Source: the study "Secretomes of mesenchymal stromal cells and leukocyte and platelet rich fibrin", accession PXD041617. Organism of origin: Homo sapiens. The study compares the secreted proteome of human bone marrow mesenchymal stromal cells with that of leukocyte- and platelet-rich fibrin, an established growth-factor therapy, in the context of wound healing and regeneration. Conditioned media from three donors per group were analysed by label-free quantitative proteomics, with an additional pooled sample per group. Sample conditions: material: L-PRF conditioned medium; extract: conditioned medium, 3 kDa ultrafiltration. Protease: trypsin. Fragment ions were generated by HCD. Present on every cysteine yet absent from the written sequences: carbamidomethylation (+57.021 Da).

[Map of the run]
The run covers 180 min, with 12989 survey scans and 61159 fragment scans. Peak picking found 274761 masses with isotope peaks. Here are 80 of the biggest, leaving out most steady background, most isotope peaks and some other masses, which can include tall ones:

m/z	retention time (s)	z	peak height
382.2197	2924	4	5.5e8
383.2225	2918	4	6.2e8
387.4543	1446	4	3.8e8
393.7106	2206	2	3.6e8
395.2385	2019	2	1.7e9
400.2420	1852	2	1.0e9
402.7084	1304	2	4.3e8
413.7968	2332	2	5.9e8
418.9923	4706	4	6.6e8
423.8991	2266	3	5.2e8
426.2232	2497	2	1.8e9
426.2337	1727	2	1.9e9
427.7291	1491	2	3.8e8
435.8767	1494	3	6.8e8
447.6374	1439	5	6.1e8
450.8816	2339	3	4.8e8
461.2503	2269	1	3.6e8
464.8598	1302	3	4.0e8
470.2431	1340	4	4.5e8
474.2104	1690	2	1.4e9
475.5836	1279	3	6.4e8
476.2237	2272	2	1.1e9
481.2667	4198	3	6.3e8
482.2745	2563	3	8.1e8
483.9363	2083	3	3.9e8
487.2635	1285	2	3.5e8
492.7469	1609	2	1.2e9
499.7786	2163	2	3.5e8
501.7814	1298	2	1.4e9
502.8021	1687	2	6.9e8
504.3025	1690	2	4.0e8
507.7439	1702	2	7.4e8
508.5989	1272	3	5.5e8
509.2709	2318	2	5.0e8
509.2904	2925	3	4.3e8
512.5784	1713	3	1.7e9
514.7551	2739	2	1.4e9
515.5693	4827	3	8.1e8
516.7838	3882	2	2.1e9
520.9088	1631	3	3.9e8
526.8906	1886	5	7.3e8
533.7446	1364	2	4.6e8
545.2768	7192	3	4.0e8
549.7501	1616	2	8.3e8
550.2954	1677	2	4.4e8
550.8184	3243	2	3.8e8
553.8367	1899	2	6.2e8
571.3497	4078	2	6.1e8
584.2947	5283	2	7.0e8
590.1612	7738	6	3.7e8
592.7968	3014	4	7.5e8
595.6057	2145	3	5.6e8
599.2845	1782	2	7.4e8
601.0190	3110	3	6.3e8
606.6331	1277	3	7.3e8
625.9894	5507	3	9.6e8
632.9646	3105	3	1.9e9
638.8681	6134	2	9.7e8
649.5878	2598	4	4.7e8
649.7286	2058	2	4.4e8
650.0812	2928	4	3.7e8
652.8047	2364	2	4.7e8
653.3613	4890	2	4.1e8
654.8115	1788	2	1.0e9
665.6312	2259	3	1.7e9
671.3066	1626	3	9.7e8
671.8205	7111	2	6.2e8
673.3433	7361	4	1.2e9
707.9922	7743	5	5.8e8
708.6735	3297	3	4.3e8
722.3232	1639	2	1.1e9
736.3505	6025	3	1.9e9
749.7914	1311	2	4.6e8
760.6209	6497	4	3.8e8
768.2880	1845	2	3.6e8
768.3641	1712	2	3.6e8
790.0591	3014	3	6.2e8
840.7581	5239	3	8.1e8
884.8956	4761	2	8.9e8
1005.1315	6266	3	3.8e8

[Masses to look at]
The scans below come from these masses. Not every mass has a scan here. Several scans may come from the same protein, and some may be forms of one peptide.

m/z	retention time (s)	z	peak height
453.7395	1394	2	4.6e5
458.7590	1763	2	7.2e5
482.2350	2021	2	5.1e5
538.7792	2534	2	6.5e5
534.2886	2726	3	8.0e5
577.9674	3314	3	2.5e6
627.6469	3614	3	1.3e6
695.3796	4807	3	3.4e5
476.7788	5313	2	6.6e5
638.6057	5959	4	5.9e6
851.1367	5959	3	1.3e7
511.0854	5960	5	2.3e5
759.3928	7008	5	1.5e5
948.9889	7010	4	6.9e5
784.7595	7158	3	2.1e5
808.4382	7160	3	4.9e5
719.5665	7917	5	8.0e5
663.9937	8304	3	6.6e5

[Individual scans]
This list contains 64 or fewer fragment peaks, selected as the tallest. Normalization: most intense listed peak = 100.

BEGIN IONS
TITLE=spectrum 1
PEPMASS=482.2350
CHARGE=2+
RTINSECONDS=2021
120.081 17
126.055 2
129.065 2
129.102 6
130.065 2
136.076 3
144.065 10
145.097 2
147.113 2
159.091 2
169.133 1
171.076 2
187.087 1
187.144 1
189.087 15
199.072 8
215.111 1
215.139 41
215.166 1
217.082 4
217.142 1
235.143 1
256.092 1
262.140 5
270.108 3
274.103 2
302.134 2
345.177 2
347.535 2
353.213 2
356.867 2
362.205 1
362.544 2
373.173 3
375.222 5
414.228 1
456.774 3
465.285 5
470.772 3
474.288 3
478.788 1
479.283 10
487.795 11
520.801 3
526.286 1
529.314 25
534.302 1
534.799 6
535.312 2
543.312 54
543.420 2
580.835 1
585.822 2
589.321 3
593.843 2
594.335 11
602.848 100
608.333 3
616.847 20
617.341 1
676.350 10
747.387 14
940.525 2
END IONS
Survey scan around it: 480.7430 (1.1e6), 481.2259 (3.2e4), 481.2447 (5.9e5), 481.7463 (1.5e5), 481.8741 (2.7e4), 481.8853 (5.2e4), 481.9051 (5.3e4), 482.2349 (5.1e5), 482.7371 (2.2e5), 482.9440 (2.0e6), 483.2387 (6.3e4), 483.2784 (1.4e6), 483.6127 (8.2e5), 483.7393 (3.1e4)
Match: DTASDVLDK [very strong, 99%]
Assigned peaks: 129.102 is y1-18, 147.113 is y1, 189.087 is a2, 199.072 is b2-18, 217.082 is b2, 262.140 is y2, 270.108 is b3-18, 375.222 is y3, 474.288 is y4, 589.321 is y5, 676.350 is y6, 747.387 is y7

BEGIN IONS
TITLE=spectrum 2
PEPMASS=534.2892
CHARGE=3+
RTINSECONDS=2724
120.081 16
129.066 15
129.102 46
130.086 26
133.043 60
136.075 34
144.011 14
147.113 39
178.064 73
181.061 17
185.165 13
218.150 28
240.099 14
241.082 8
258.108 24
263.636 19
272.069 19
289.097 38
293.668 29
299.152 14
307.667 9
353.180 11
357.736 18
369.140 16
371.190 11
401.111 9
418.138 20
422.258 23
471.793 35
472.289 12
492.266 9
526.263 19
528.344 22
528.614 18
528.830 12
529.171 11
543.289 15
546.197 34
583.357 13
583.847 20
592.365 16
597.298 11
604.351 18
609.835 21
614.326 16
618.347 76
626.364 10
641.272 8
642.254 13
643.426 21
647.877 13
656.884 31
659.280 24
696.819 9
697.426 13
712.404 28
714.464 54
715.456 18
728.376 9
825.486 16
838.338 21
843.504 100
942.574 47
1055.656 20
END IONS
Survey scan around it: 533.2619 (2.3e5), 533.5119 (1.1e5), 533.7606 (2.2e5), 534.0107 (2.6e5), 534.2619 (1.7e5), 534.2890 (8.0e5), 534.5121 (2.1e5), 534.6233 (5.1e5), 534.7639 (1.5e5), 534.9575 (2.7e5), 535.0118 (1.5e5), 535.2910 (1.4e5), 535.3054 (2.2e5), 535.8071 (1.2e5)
Match: CQEQLVEAGRLVAK [very strong, 99%]
Assigned peaks: 129.066 is internal AG, 129.102 is y1-18, 130.086 is y1-17, 133.043 is a1, 147.113 is y1, 218.150 is y2, 240.099 is internal QE-18, 258.108 is internal QE, 272.069 is b2-17, 289.097 is b2, 353.180 is internal EQL-18, 357.736 is y7^2, 371.190 is internal EQL, 401.111 is b3-17, 418.138 is b3, 422.258 is y8^2, 471.793 is y9^2, 528.614 is precursor-17^3, 529.171 is b4-17, 546.197 is b4, 583.357 is y11-18^2, 583.847 is y11-17^2, 592.365 is y11^2, 641.272 is b5-18, 642.254 is b5-17, 643.426 is y6, 647.877 is y12-18^2, 656.884 is y12^2, 659.280 is b5, 712.404 is y13-17^2, 714.464 is y7, 825.486 is y8-18, 843.504 is y8, 942.574 is y9, 1055.656 is y10

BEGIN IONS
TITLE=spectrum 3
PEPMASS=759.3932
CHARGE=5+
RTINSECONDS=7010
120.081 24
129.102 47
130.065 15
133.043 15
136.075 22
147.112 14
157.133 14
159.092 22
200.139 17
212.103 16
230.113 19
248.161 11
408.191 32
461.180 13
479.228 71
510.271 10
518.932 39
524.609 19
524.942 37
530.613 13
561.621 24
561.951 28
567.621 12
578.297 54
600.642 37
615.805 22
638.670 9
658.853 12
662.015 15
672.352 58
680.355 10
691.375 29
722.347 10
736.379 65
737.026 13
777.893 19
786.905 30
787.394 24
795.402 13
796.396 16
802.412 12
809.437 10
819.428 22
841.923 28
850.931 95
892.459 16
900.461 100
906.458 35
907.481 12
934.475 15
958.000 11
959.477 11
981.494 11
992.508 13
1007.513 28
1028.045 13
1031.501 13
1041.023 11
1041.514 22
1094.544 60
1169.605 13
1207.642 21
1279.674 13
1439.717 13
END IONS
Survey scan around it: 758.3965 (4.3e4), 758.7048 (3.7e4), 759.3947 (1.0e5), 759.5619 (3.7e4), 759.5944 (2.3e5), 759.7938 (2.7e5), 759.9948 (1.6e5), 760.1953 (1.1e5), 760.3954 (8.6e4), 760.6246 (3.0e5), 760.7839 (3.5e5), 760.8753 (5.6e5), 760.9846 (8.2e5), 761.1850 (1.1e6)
Match: AKSVAQRTEDSGLQTQVIAAATQCALSTSQLVACTK [very strong, 99%]
Assigned peaks: 129.102 is y1-18, 133.043 is Imm-C(cam), 147.112 is y1, 200.139 is b2, 212.103 is internal QT-18, 230.113 is internal QT, 248.161 is y2, 408.191 is y3, 461.180 is internal ATQC, 479.228 is y4, 524.942 is b15^3, 567.621 is b16^3, 578.297 is y5, 600.642 is b17^3, 615.805 is b12^2, 662.015 is b19^3, 672.352 is b13^2, 691.375 is y6, 736.379 is b14^2, 777.893 is b15-18^2, 786.905 is b15^2, 802.412 is y7-17, 819.428 is y7, 841.923 is b16-18^2, 850.931 is b16^2, 900.461 is b17^2, 906.458 is y8, 992.508 is b19^2, 1007.513 is y9, 1028.045 is b20^2, 1094.544 is y10, 1169.605 is y33^3, 1207.642 is y11

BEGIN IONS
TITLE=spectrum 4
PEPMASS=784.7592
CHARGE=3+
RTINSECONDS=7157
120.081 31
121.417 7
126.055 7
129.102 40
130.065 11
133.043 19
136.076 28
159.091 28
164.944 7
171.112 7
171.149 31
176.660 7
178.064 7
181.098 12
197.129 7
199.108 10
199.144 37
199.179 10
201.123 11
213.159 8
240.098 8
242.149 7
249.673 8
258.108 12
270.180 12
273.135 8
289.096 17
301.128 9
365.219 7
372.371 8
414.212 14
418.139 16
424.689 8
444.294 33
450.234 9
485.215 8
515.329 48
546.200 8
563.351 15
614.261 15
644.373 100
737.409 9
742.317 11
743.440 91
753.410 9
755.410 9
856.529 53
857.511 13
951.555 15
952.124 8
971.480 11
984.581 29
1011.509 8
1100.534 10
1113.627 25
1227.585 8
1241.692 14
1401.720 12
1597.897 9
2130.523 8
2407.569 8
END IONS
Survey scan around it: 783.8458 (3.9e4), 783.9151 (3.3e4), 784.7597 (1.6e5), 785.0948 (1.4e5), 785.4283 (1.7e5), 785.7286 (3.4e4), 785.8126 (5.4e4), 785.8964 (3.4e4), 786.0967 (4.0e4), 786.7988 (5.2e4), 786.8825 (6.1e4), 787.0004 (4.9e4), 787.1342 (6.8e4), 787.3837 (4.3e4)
Match: VVAPTISSPVCQEQLVEAGRLV [very strong, 99%]
Assigned peaks: 133.043 is Imm-C(cam), 171.112 is internal VA, 171.149 is a2, 181.098 is internal PT-18, 197.129 is internal PV, 199.108 is internal PT, 199.144 is b2, 201.123 is internal IS, 213.159 is y2-18, 240.098 is internal QE-18, 242.149 is internal QL, 258.108 is internal QE, 270.180 is b3, 289.096 is internal CQ, 414.212 is internal EAGR, 418.139 is internal CQE, 444.294 is y4, 485.215 is internal PVCQ, 515.329 is y5, 546.200 is internal CQEQ, 563.351 is b6-18, 614.261 is internal PVCQE, 644.373 is y6, 737.409 is b8-18, 742.317 is internal PVCQEQ, 743.440 is y7, 856.529 is y8, 951.555 is b10, 984.581 is y9, 1113.627 is y10, 1241.692 is y11, 1401.720 is y12

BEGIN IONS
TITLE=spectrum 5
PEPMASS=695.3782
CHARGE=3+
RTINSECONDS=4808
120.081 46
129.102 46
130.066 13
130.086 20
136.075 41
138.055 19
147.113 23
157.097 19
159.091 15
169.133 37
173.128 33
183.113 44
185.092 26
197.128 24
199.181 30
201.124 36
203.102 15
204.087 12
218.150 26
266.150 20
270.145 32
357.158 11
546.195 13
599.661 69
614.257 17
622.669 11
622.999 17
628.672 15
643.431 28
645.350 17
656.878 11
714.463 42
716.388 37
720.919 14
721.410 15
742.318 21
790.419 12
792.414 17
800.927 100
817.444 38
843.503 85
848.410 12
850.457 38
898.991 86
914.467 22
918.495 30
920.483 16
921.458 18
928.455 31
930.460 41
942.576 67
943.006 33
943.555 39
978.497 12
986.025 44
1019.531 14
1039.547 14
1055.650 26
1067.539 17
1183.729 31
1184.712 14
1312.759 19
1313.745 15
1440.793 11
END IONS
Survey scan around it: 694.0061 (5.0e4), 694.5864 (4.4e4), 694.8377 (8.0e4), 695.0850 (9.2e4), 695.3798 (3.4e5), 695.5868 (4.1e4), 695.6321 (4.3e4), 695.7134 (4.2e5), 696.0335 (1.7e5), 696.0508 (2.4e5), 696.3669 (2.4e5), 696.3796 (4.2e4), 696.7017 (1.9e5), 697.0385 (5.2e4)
Compared with scan 2, the neutral mass is about 483.27 Da heavier. The peaks in common include scan 2's y1, y2, y6, y7, y8, y9, y10 and y12^2.
Match: ISSPVCQEQLVEAGRLVAK [very strong, 99%]
Assigned peaks: 129.102 is y1-18, 130.086 is y1-17, 147.113 is y1, 157.097 is internal SP-28, 169.133 is internal PV-28, 173.128 is a2, 183.113 is b2-18, 185.092 is internal SP, 197.128 is internal PV, 201.124 is b2, 218.150 is y2, 270.145 is b3-18, 357.158 is internal PVC, 546.195 is internal CQEQ, 599.661 is y16^3, 614.257 is internal PVCQE, 628.672 is y17^3, 643.431 is y6, 656.878 is y12^2, 714.463 is y7, 720.919 is y13^2, 742.318 is internal PVCQEQ, 792.414 is y14-17^2, 800.927 is y14^2, 843.503 is y8, 850.457 is y15^2, 898.991 is y16^2, 942.576 is y9, 986.025 is y18^2, 1055.650 is y10, 1183.729 is y11, 1312.759 is y12, 1440.793 is y13

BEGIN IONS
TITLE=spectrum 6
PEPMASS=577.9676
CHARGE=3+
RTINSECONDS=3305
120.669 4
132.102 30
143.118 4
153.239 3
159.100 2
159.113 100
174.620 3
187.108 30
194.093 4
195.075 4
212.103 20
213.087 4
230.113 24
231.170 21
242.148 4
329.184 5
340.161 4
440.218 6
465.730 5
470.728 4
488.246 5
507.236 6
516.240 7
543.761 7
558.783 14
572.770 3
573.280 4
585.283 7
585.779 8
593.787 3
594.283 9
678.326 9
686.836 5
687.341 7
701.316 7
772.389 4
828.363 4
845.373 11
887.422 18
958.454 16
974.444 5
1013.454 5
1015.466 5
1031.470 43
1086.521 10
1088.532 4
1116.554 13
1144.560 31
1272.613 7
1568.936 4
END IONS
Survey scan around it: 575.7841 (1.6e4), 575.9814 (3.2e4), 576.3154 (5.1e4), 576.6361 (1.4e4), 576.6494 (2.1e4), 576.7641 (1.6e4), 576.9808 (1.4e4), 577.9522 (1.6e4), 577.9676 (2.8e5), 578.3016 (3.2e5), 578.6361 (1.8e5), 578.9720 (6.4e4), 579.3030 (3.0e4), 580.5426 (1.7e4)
Match: SVAQRTEDSGLQTQVI [very strong, 99%]
Assigned peaks: 132.102 is y1, 159.113 is a2, 187.108 is b2, 212.103 is internal QT-18, 230.113 is internal QT, 231.170 is y2, 242.148 is internal LQ, 329.184 is internal TQV, 507.236 is b10-18^2, 516.240 is b10^2, 678.326 is b13-18^2, 687.341 is b13^2, 772.389 is b7, 887.422 is b8, 974.444 is b9, 1013.454 is b10-18, 1031.470 is b10, 1144.560 is b11, 1272.613 is b12

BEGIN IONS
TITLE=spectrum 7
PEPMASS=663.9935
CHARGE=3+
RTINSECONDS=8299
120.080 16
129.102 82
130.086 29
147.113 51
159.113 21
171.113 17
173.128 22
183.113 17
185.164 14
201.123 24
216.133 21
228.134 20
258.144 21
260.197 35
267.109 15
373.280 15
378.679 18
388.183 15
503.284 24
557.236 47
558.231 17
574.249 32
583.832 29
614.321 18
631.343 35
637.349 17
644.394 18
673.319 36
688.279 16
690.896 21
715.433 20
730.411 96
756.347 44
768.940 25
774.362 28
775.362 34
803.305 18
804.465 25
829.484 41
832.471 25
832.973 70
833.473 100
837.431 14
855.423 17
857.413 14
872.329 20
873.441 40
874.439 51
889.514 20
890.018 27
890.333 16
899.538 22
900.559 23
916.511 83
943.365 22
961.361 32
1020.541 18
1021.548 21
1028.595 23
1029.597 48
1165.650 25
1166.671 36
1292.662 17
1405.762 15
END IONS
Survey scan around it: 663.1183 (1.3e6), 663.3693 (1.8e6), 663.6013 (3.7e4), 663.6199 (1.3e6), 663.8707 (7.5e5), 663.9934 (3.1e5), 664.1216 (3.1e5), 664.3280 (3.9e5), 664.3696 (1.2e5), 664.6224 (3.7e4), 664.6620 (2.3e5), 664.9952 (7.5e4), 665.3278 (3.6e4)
Match: CGPLEMDSALSVVQNLEK [very strong, 99%]
Assigned peaks: 129.102 is y1-18, 130.086 is y1-17, 147.113 is y1, 258.144 is y2-18, 503.284 is y4, 557.236 is b5, 614.321 is y5-17, 631.343 is y5, 688.279 is b6, 730.411 is y6, 803.305 is b7, 829.484 is y7, 872.329 is b8-18, 890.333 is b8, 916.511 is y8, 943.365 is b9-18, 961.361 is b9, 1029.597 is y9

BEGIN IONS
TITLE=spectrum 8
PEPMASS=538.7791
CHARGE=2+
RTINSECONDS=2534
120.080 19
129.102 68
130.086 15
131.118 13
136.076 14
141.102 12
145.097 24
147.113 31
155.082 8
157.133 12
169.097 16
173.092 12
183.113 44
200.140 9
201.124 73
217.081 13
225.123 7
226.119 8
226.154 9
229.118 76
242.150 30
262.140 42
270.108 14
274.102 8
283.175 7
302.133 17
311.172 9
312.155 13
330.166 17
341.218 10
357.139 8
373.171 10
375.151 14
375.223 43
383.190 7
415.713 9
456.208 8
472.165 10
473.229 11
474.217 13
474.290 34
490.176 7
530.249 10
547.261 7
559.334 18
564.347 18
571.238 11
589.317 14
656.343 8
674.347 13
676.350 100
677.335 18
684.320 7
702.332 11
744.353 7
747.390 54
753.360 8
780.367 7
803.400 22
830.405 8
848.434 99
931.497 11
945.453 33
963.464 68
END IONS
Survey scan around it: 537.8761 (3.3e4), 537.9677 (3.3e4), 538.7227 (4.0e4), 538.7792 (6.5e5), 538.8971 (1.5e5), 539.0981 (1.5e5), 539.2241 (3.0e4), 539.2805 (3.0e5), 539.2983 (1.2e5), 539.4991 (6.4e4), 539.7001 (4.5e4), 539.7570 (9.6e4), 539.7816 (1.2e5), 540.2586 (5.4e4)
Against scan 1, this peptide measures about 113.09 Da heavier. Recurring here: scan 1's y1, y2, y3, y4, y5, y6 and y7. Moved by the same mass: that scan's b2 to 330.166 (b3 here).
Match: LDTASDVLDK [very strong, 99%]
Assigned peaks: 129.102 is y1-18, 130.086 is y1-17, 145.097 is internal TA-28, 147.113 is y1, 155.082 is internal TA-18, 173.092 is internal TA, 201.124 is a2, 217.081 is internal DT, 229.118 is b2, 262.140 is y2, 274.102 is internal ASD, 302.133 is internal SDV, 312.155 is b3-18, 330.166 is b3, 373.171 is internal ASDV, 375.151 is internal DTAS, 375.223 is y3, 383.190 is b4-18, 415.713 is y8-18^2, 473.229 is y9-18^2, 474.290 is y4, 589.317 is y5, 676.350 is y6, 684.320 is b7-18, 702.332 is b7, 747.390 is y7, 848.434 is y8, 945.453 is y9-18, 963.464 is y9

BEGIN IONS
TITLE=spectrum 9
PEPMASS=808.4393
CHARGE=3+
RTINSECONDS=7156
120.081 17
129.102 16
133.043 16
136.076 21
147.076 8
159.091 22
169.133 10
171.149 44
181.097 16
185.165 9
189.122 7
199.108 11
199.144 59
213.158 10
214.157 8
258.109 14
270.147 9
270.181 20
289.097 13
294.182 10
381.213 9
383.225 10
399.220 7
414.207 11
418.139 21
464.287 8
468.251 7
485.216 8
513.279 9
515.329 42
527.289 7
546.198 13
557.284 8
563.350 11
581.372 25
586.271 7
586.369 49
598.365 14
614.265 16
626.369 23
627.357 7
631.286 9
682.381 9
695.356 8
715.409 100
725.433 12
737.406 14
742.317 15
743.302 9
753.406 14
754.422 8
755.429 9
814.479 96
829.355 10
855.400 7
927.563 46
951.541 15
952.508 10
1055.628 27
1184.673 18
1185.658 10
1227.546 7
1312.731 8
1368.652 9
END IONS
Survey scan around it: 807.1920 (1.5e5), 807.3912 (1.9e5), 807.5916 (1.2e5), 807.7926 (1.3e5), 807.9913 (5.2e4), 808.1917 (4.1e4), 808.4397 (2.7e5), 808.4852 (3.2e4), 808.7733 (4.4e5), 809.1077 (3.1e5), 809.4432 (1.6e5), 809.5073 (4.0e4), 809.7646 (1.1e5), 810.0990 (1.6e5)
Compared with scan 4, this peptide measures about 71.04 Da heavier. Recurring here: that scan's b2, b3 and b10. Shifted by that mass: scan 4's y4 to 515.329 (y5 here), y5 to 586.369 (y6 here), y6 to 715.409 (y7 here), y7 to 814.479 (y8 here), y8 to 927.563 (y9 here).
Match: VVAPTISSPVCQEQLVEAGRLVA [very strong, 99%]
Assigned peaks: 133.043 is Imm-C(cam), 171.149 is a2, 181.097 is internal PT-18, 185.165 is internal LV-28, 189.122 is y2, 199.108 is internal PT, 199.144 is b2, 213.158 is internal LV, 258.109 is internal QE, 270.147 is internal APT, 270.181 is b3, 289.097 is internal CQ, 414.207 is internal EAGR, 418.139 is internal CQE, 464.287 is y9^2, 485.216 is internal PVCQ, 515.329 is y5, 546.198 is internal CQEQ, 563.350 is b6-18, 581.372 is b6, 586.369 is y6, 614.265 is internal PVCQE, 715.409 is y7, 737.406 is b8-18, 742.317 is internal PVCQEQ, 755.429 is b8, 814.479 is y8, 927.563 is y9, 951.541 is b10, 1055.628 is y10, 1184.673 is y11, 1312.731 is y12

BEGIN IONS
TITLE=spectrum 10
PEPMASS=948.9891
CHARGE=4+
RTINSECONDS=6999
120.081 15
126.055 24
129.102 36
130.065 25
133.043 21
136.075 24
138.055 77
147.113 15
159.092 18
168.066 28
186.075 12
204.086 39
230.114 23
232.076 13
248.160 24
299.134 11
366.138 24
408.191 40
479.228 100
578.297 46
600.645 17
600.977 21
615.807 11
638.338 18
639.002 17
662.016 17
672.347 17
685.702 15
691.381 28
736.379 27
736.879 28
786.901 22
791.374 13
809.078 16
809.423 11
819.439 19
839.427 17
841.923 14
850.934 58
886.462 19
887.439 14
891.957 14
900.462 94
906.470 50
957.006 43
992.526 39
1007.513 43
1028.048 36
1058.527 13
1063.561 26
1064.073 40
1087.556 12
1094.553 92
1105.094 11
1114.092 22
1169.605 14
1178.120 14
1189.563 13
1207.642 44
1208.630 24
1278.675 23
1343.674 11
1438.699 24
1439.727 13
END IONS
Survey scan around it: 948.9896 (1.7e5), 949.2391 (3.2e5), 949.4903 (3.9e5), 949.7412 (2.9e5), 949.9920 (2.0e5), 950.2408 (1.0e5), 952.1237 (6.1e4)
Same neutral mass as scan 3, in a different charge state and at about the same time. Recurring here: scan 3's y5, y6, y7, y8, y9, y10, y11 and y33^3.
Match: AKSVAQRTEDSGLQTQVIAAATQCALSTSQLVACTK [very strong, 99%]
Assigned peaks: 129.102 is y1-18, 133.043 is Imm-C(cam), 147.113 is y1, 230.114 is internal QT, 232.076 is internal CA, 248.160 is y2, 408.191 is y3, 479.228 is y4, 578.297 is y5, 600.645 is b17^3, 600.977 is b17^3 13C, 615.807 is b12^2, 638.338 is b18^3, 662.016 is b19^3, 672.347 is b13^2, 685.702 is b20^3, 691.381 is y6, 736.379 is b14^2, 736.879 is b14^2 13C, 786.901 is b15^2, 819.439 is y7, 841.923 is b16-18^2, 850.934 is b16^2, 891.957 is b17-17^2, 900.462 is b17^2, 906.470 is y8, 957.006 is b18^2, 992.526 is b19^2, 1007.513 is y9, 1028.048 is b20^2, 1063.561 is b21^2, 1094.553 is y10, 1105.094 is b22-18^2, 1114.092 is b22^2, 1169.605 is y33^3, 1178.120 is b23^2, 1207.642 is y11, 1278.675 is y12, 1343.674 is b13, 1438.699 is y13

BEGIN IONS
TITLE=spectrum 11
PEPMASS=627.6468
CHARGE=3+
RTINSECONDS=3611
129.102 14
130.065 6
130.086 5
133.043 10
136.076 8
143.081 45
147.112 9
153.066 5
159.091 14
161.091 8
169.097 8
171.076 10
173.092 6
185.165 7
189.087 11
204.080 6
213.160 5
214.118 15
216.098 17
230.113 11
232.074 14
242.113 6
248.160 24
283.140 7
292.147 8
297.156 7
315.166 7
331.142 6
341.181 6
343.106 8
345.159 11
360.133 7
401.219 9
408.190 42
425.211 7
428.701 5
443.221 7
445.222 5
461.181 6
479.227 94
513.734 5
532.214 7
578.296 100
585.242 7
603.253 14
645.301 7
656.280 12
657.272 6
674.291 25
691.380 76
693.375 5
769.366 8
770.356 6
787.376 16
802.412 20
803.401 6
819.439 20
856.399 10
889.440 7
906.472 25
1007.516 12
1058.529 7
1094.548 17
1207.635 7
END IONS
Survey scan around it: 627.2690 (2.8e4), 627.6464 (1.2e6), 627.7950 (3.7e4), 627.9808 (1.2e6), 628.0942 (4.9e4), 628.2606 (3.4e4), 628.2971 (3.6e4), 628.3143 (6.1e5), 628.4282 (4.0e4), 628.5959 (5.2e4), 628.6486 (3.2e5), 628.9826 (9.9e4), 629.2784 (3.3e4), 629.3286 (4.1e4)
Relative to scan 10, this peptide measures about 1912.01 Da lighter. Shared peaks include scan 10's y4, y5, y6, y7, y8, y9, y10 and y11.
Match: AAATQCALSTSQLVACTK [very strong, 99%]
Assigned peaks: 129.102 is y1-18, 130.086 is y1-17, 133.043 is Imm-C(cam), 143.081 is b2, 147.112 is y1, 161.091 is internal ST-28, 171.076 is internal ST-18, 173.092 is internal AT, 185.165 is internal LV-28, 189.087 is internal ST, 204.080 is internal CA-28, 213.160 is internal LV, 214.118 is b3, 216.098 is internal SQ, 230.113 is internal TQ, 232.074 is internal CA, 248.160 is y2, 297.156 is b4-18, 315.166 is b4, 331.142 is internal VAC, 345.159 is internal CAL, 360.133 is internal QCA, 401.219 is y7-18^2, 408.190 is y3, 425.211 is b5-18, 443.221 is b5, 445.222 is y8-17^2, 461.181 is internal ATQC, 479.227 is y4, 578.296 is y5, 585.242 is b6-18, 603.253 is b6, 656.280 is b7-18, 674.291 is b7, 691.380 is y6, 769.366 is b8-18, 770.356 is b8-17, 787.376 is b8, 802.412 is y7-17, 819.439 is y7, 856.399 is b9-18, 889.440 is y8-17, 906.472 is y8, 1007.516 is y9, 1094.548 is y10, 1207.635 is y11

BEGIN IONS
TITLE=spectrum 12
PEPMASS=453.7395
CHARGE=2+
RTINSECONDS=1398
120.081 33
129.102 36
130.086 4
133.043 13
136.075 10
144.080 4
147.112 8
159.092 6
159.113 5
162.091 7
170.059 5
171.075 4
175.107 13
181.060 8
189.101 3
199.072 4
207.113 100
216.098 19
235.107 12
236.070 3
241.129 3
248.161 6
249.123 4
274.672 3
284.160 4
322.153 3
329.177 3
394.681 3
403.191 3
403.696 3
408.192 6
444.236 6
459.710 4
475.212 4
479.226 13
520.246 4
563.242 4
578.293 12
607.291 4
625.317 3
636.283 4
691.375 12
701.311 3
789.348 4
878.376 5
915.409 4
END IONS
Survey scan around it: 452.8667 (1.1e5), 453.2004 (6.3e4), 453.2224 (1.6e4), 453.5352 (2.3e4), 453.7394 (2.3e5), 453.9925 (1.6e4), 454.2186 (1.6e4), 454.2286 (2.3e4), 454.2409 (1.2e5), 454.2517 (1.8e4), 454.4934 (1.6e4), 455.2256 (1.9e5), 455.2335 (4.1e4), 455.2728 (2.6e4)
Against scan 11, this peptide measures about 974.45 Da lighter. Recurring here: that scan's y1, y2, y3, y4, y5 and y6.
Match: SQLVACTK [very strong, 99%]
Assigned peaks: 129.102 is y1-18, 130.086 is y1-17, 133.043 is Imm-C(cam), 147.112 is y1, 199.072 is b2-17, 216.098 is b2, 248.161 is y2, 329.177 is b3, 408.192 is y3, 479.226 is y4, 578.293 is y5, 691.375 is y6

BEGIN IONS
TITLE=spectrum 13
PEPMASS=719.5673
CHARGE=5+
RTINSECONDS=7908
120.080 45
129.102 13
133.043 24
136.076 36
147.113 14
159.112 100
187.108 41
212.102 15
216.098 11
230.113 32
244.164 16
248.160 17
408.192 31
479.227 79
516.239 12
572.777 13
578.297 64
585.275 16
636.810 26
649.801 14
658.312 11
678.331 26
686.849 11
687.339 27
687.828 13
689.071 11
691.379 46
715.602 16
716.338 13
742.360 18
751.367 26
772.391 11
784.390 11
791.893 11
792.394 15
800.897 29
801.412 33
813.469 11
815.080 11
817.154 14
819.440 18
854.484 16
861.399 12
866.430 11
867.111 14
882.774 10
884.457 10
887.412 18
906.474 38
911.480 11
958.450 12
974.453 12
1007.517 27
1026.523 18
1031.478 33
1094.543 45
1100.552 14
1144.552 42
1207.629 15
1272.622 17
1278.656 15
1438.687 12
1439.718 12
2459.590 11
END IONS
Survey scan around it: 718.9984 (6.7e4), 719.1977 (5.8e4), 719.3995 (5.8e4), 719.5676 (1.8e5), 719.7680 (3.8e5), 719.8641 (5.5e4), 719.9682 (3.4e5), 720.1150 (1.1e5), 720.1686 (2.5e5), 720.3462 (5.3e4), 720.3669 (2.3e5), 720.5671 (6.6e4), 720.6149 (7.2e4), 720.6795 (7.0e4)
Against scan 10, the neutral mass is about 199.13 Da lighter. The peaks in common include that scan's y6, y7, y8, y9, y10, y11, y12 and y13. Moved by the same mass, divided by the ion's charge: that scan's b12^2 to 516.239 (b10^2 here), b13 to 1144.552 (b11 here), b13^2 to 572.777 (b11^2 here), b14^2 to 636.810 (b12^2 here), b15^2 to 687.339 (b13^2 here).
Match: SVAQRTEDSGLQTQVIAAATQCALSTSQLVACTK [very strong, 99%]
Assigned peaks: 129.102 is y1-18, 133.043 is Imm-C(cam), 147.113 is y1, 159.112 is a2, 187.108 is b2, 212.102 is internal QT-18, 216.098 is internal SQ, 230.113 is internal QT, 248.160 is y2, 408.192 is y3, 479.227 is y4, 516.239 is b10^2, 572.777 is b11^2, 578.297 is y5, 636.810 is b12^2, 678.331 is b13-18^2, 687.339 is b13^2, 691.379 is y6, 742.360 is b14-18^2, 751.367 is b14^2, 772.391 is b7, 791.893 is b15-18^2, 792.394 is b15-17^2, 800.897 is b15^2, 819.440 is y7, 861.399 is y16-17^2, 884.457 is b17-17^2, 887.412 is b8, 906.474 is y8, 974.453 is b9, 1007.517 is y9, 1031.478 is b10, 1094.543 is y10, 1144.552 is b11, 1207.629 is y11, 1272.622 is b12, 1278.656 is y12, 1438.687 is y13

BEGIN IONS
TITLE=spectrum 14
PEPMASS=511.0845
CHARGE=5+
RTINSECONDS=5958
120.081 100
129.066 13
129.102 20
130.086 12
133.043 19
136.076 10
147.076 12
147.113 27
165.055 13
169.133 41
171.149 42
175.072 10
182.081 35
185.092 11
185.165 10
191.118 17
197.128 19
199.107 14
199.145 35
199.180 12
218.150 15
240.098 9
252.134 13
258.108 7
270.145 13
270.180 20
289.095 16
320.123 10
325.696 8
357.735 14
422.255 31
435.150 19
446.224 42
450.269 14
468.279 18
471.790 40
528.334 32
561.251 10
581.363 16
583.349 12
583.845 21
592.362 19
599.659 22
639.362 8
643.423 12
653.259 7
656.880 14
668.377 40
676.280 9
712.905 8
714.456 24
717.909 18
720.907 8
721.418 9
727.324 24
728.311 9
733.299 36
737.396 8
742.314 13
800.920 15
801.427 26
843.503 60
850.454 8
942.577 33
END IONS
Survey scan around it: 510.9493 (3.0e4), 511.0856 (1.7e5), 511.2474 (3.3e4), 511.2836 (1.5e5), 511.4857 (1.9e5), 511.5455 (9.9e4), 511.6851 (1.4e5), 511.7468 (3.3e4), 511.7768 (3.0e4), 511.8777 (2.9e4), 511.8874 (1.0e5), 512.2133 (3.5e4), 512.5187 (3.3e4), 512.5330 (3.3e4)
Compared with scan 9, the neutral mass is about 128.09 Da heavier. Recurring here: scan 9's b2, b3 and b6. Shifted by that mass, divided by the ion's charge: that scan's y5 to 643.423 (y6 here), y6 to 714.456 (y7 here), y7 to 843.503 (y8 here), y8 to 942.577 (y9 here), y9^2 to 528.334 (y10^2 here).
Match: VVAPTISSPVCQEQLVEAGRLVAK [very strong, 99%]
Assigned peaks: 129.066 is internal AG, 129.102 is y1-18, 130.086 is y1-17, 133.043 is Imm-C(cam), 147.076 is internal SS-28, 147.113 is y1, 169.133 is internal PV-28, 171.149 is a2, 175.072 is internal SS, 185.092 is internal SP, 197.128 is internal PV, 199.107 is internal PT, 199.145 is b2, 218.150 is y2, 240.098 is internal QE-18, 252.134 is internal APT-18, 258.108 is internal QE, 270.145 is internal APT, 270.180 is b3, 289.095 is internal CQ, 357.735 is y7^2, 422.255 is y8^2, 450.269 is b5-18, 468.279 is b5, 471.790 is y9^2, 528.334 is y10^2, 581.363 is b6, 583.349 is y11-18^2, 583.845 is y11-17^2, 592.362 is y11^2, 599.659 is y16^3, 643.423 is y6, 656.880 is y12^2, 714.456 is y7, 720.907 is y13^2, 742.314 is internal PVCQEQ, 800.920 is y14^2, 801.427 is y14^2 13C, 843.503 is y8, 850.454 is y15^2, 942.577 is y9

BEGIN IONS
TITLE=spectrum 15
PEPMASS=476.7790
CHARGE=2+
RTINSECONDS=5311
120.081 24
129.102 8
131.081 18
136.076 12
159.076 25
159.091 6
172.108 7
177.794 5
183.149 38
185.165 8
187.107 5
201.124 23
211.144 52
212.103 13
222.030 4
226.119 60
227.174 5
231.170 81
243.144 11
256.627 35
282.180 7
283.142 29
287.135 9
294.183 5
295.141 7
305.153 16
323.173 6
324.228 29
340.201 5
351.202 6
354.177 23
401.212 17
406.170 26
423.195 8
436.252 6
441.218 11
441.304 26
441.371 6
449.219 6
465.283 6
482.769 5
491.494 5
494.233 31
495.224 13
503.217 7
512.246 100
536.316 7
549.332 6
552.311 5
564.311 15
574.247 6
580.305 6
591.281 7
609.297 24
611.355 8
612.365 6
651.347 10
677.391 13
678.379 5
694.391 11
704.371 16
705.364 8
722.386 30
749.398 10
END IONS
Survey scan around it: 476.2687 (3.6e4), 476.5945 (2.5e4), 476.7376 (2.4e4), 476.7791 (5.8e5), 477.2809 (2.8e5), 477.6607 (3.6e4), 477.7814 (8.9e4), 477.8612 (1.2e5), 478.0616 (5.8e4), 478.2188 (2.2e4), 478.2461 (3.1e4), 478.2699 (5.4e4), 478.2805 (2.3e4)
Match: ASAGPQPLLV [strong, 95%]
Assigned peaks: 131.081 is a2, 159.076 is b2, 212.103 is b3-18, 226.119 is internal AGP, 231.170 is y2, 283.142 is internal GPQ, 287.135 is b4, 323.173 is internal PQP, 324.228 is internal PLL, 354.177 is internal AGPQ, 436.252 is internal PQPL, 441.304 is y4, 494.233 is b6-18, 495.224 is b6-17, 512.246 is b6, 609.297 is b7, 694.391 is a8, 704.371 is b8-18, 722.386 is b8

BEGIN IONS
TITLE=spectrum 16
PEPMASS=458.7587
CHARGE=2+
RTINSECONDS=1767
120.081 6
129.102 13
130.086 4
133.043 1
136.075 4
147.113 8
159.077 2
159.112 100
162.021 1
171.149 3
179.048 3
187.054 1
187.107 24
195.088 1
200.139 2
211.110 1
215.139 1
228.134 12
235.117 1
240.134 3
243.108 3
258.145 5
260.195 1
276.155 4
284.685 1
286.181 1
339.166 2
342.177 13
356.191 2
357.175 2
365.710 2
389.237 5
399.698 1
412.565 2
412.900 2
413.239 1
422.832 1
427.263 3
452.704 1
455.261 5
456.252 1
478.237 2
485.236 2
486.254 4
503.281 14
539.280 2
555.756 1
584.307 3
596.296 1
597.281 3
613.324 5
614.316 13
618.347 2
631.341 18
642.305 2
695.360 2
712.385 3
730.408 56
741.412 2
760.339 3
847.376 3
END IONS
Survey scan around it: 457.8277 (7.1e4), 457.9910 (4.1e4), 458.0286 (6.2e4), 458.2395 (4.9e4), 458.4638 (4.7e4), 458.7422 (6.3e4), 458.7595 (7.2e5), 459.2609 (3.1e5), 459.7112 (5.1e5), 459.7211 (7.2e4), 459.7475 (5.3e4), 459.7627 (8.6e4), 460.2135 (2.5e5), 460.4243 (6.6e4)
Compared with scan 7, this peptide measures about 1073.46 Da lighter. Recurring here: scan 7's y1, y4, y5 and y6.
Match: SVVQNLEK [very strong, 99%]
Assigned peaks: 129.102 is y1-18, 130.086 is y1-17, 147.113 is y1, 159.112 is a2, 187.107 is b2, 200.139 is internal VQ-28, 228.134 is internal VQ, 243.108 is internal QN, 258.145 is y2-18, 276.155 is y2, 339.166 is internal NLE-18, 342.177 is internal VQN, 356.191 is internal QNL, 357.175 is internal NLE, 365.710 is y6^2, 389.237 is y3, 455.261 is internal VQNL, 485.236 is internal QNLE, 486.254 is y4-17, 503.281 is y4, 613.324 is y5-18, 614.316 is y5-17, 631.341 is y5, 730.408 is y6

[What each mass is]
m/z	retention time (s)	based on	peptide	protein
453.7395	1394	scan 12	SQLVACTK	TLN1
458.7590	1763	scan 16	SVVQNLEK	TLN1
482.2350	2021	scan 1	DTASDVLDK	TLN1
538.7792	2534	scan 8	LDTASDVLDK	TLN1
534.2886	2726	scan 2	CQEQLVEAGRLVAK	TLN1
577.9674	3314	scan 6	SVAQRTEDSGLQTQVI	TLN1
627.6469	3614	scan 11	AAATQCALSTSQLVACTK	TLN1
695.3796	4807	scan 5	ISSPVCQEQLVEAGRLVAK	TLN1
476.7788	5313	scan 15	ASAGPQPLLV	TLN1
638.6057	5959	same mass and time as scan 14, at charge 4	VVAPTISSPVCQEQLVEAGRLVAK	TLN1
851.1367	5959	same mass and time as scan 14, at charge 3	VVAPTISSPVCQEQLVEAGRLVAK	TLN1
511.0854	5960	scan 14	VVAPTISSPVCQEQLVEAGRLVAK	TLN1
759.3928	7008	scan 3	AKSVAQRTEDSGLQTQVIAAATQCALSTSQLVACTK	TLN1
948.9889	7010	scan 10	AKSVAQRTEDSGLQTQVIAAATQCALSTSQLVACTK	TLN1
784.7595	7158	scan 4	VVAPTISSPVCQEQLVEAGRLV	TLN1
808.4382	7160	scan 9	VVAPTISSPVCQEQLVEAGRLVA	TLN1
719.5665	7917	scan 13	SVAQRTEDSGLQTQVIAAATQCALSTSQLVACTK	TLN1
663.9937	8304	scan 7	CGPLEMDSALSVVQNLEK	TLN1

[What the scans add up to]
- Scans 1, 2, 3, 4, 5, 6, 7, 8, 9, 10, 11, 12, 13, 14, 15 and 16: 15 peptides of Talin-1 (TLN1, Q9Y490). These scans cover residues 686-745, 944-953, 1045-1062 and 1152-1161 of its 2541 residues.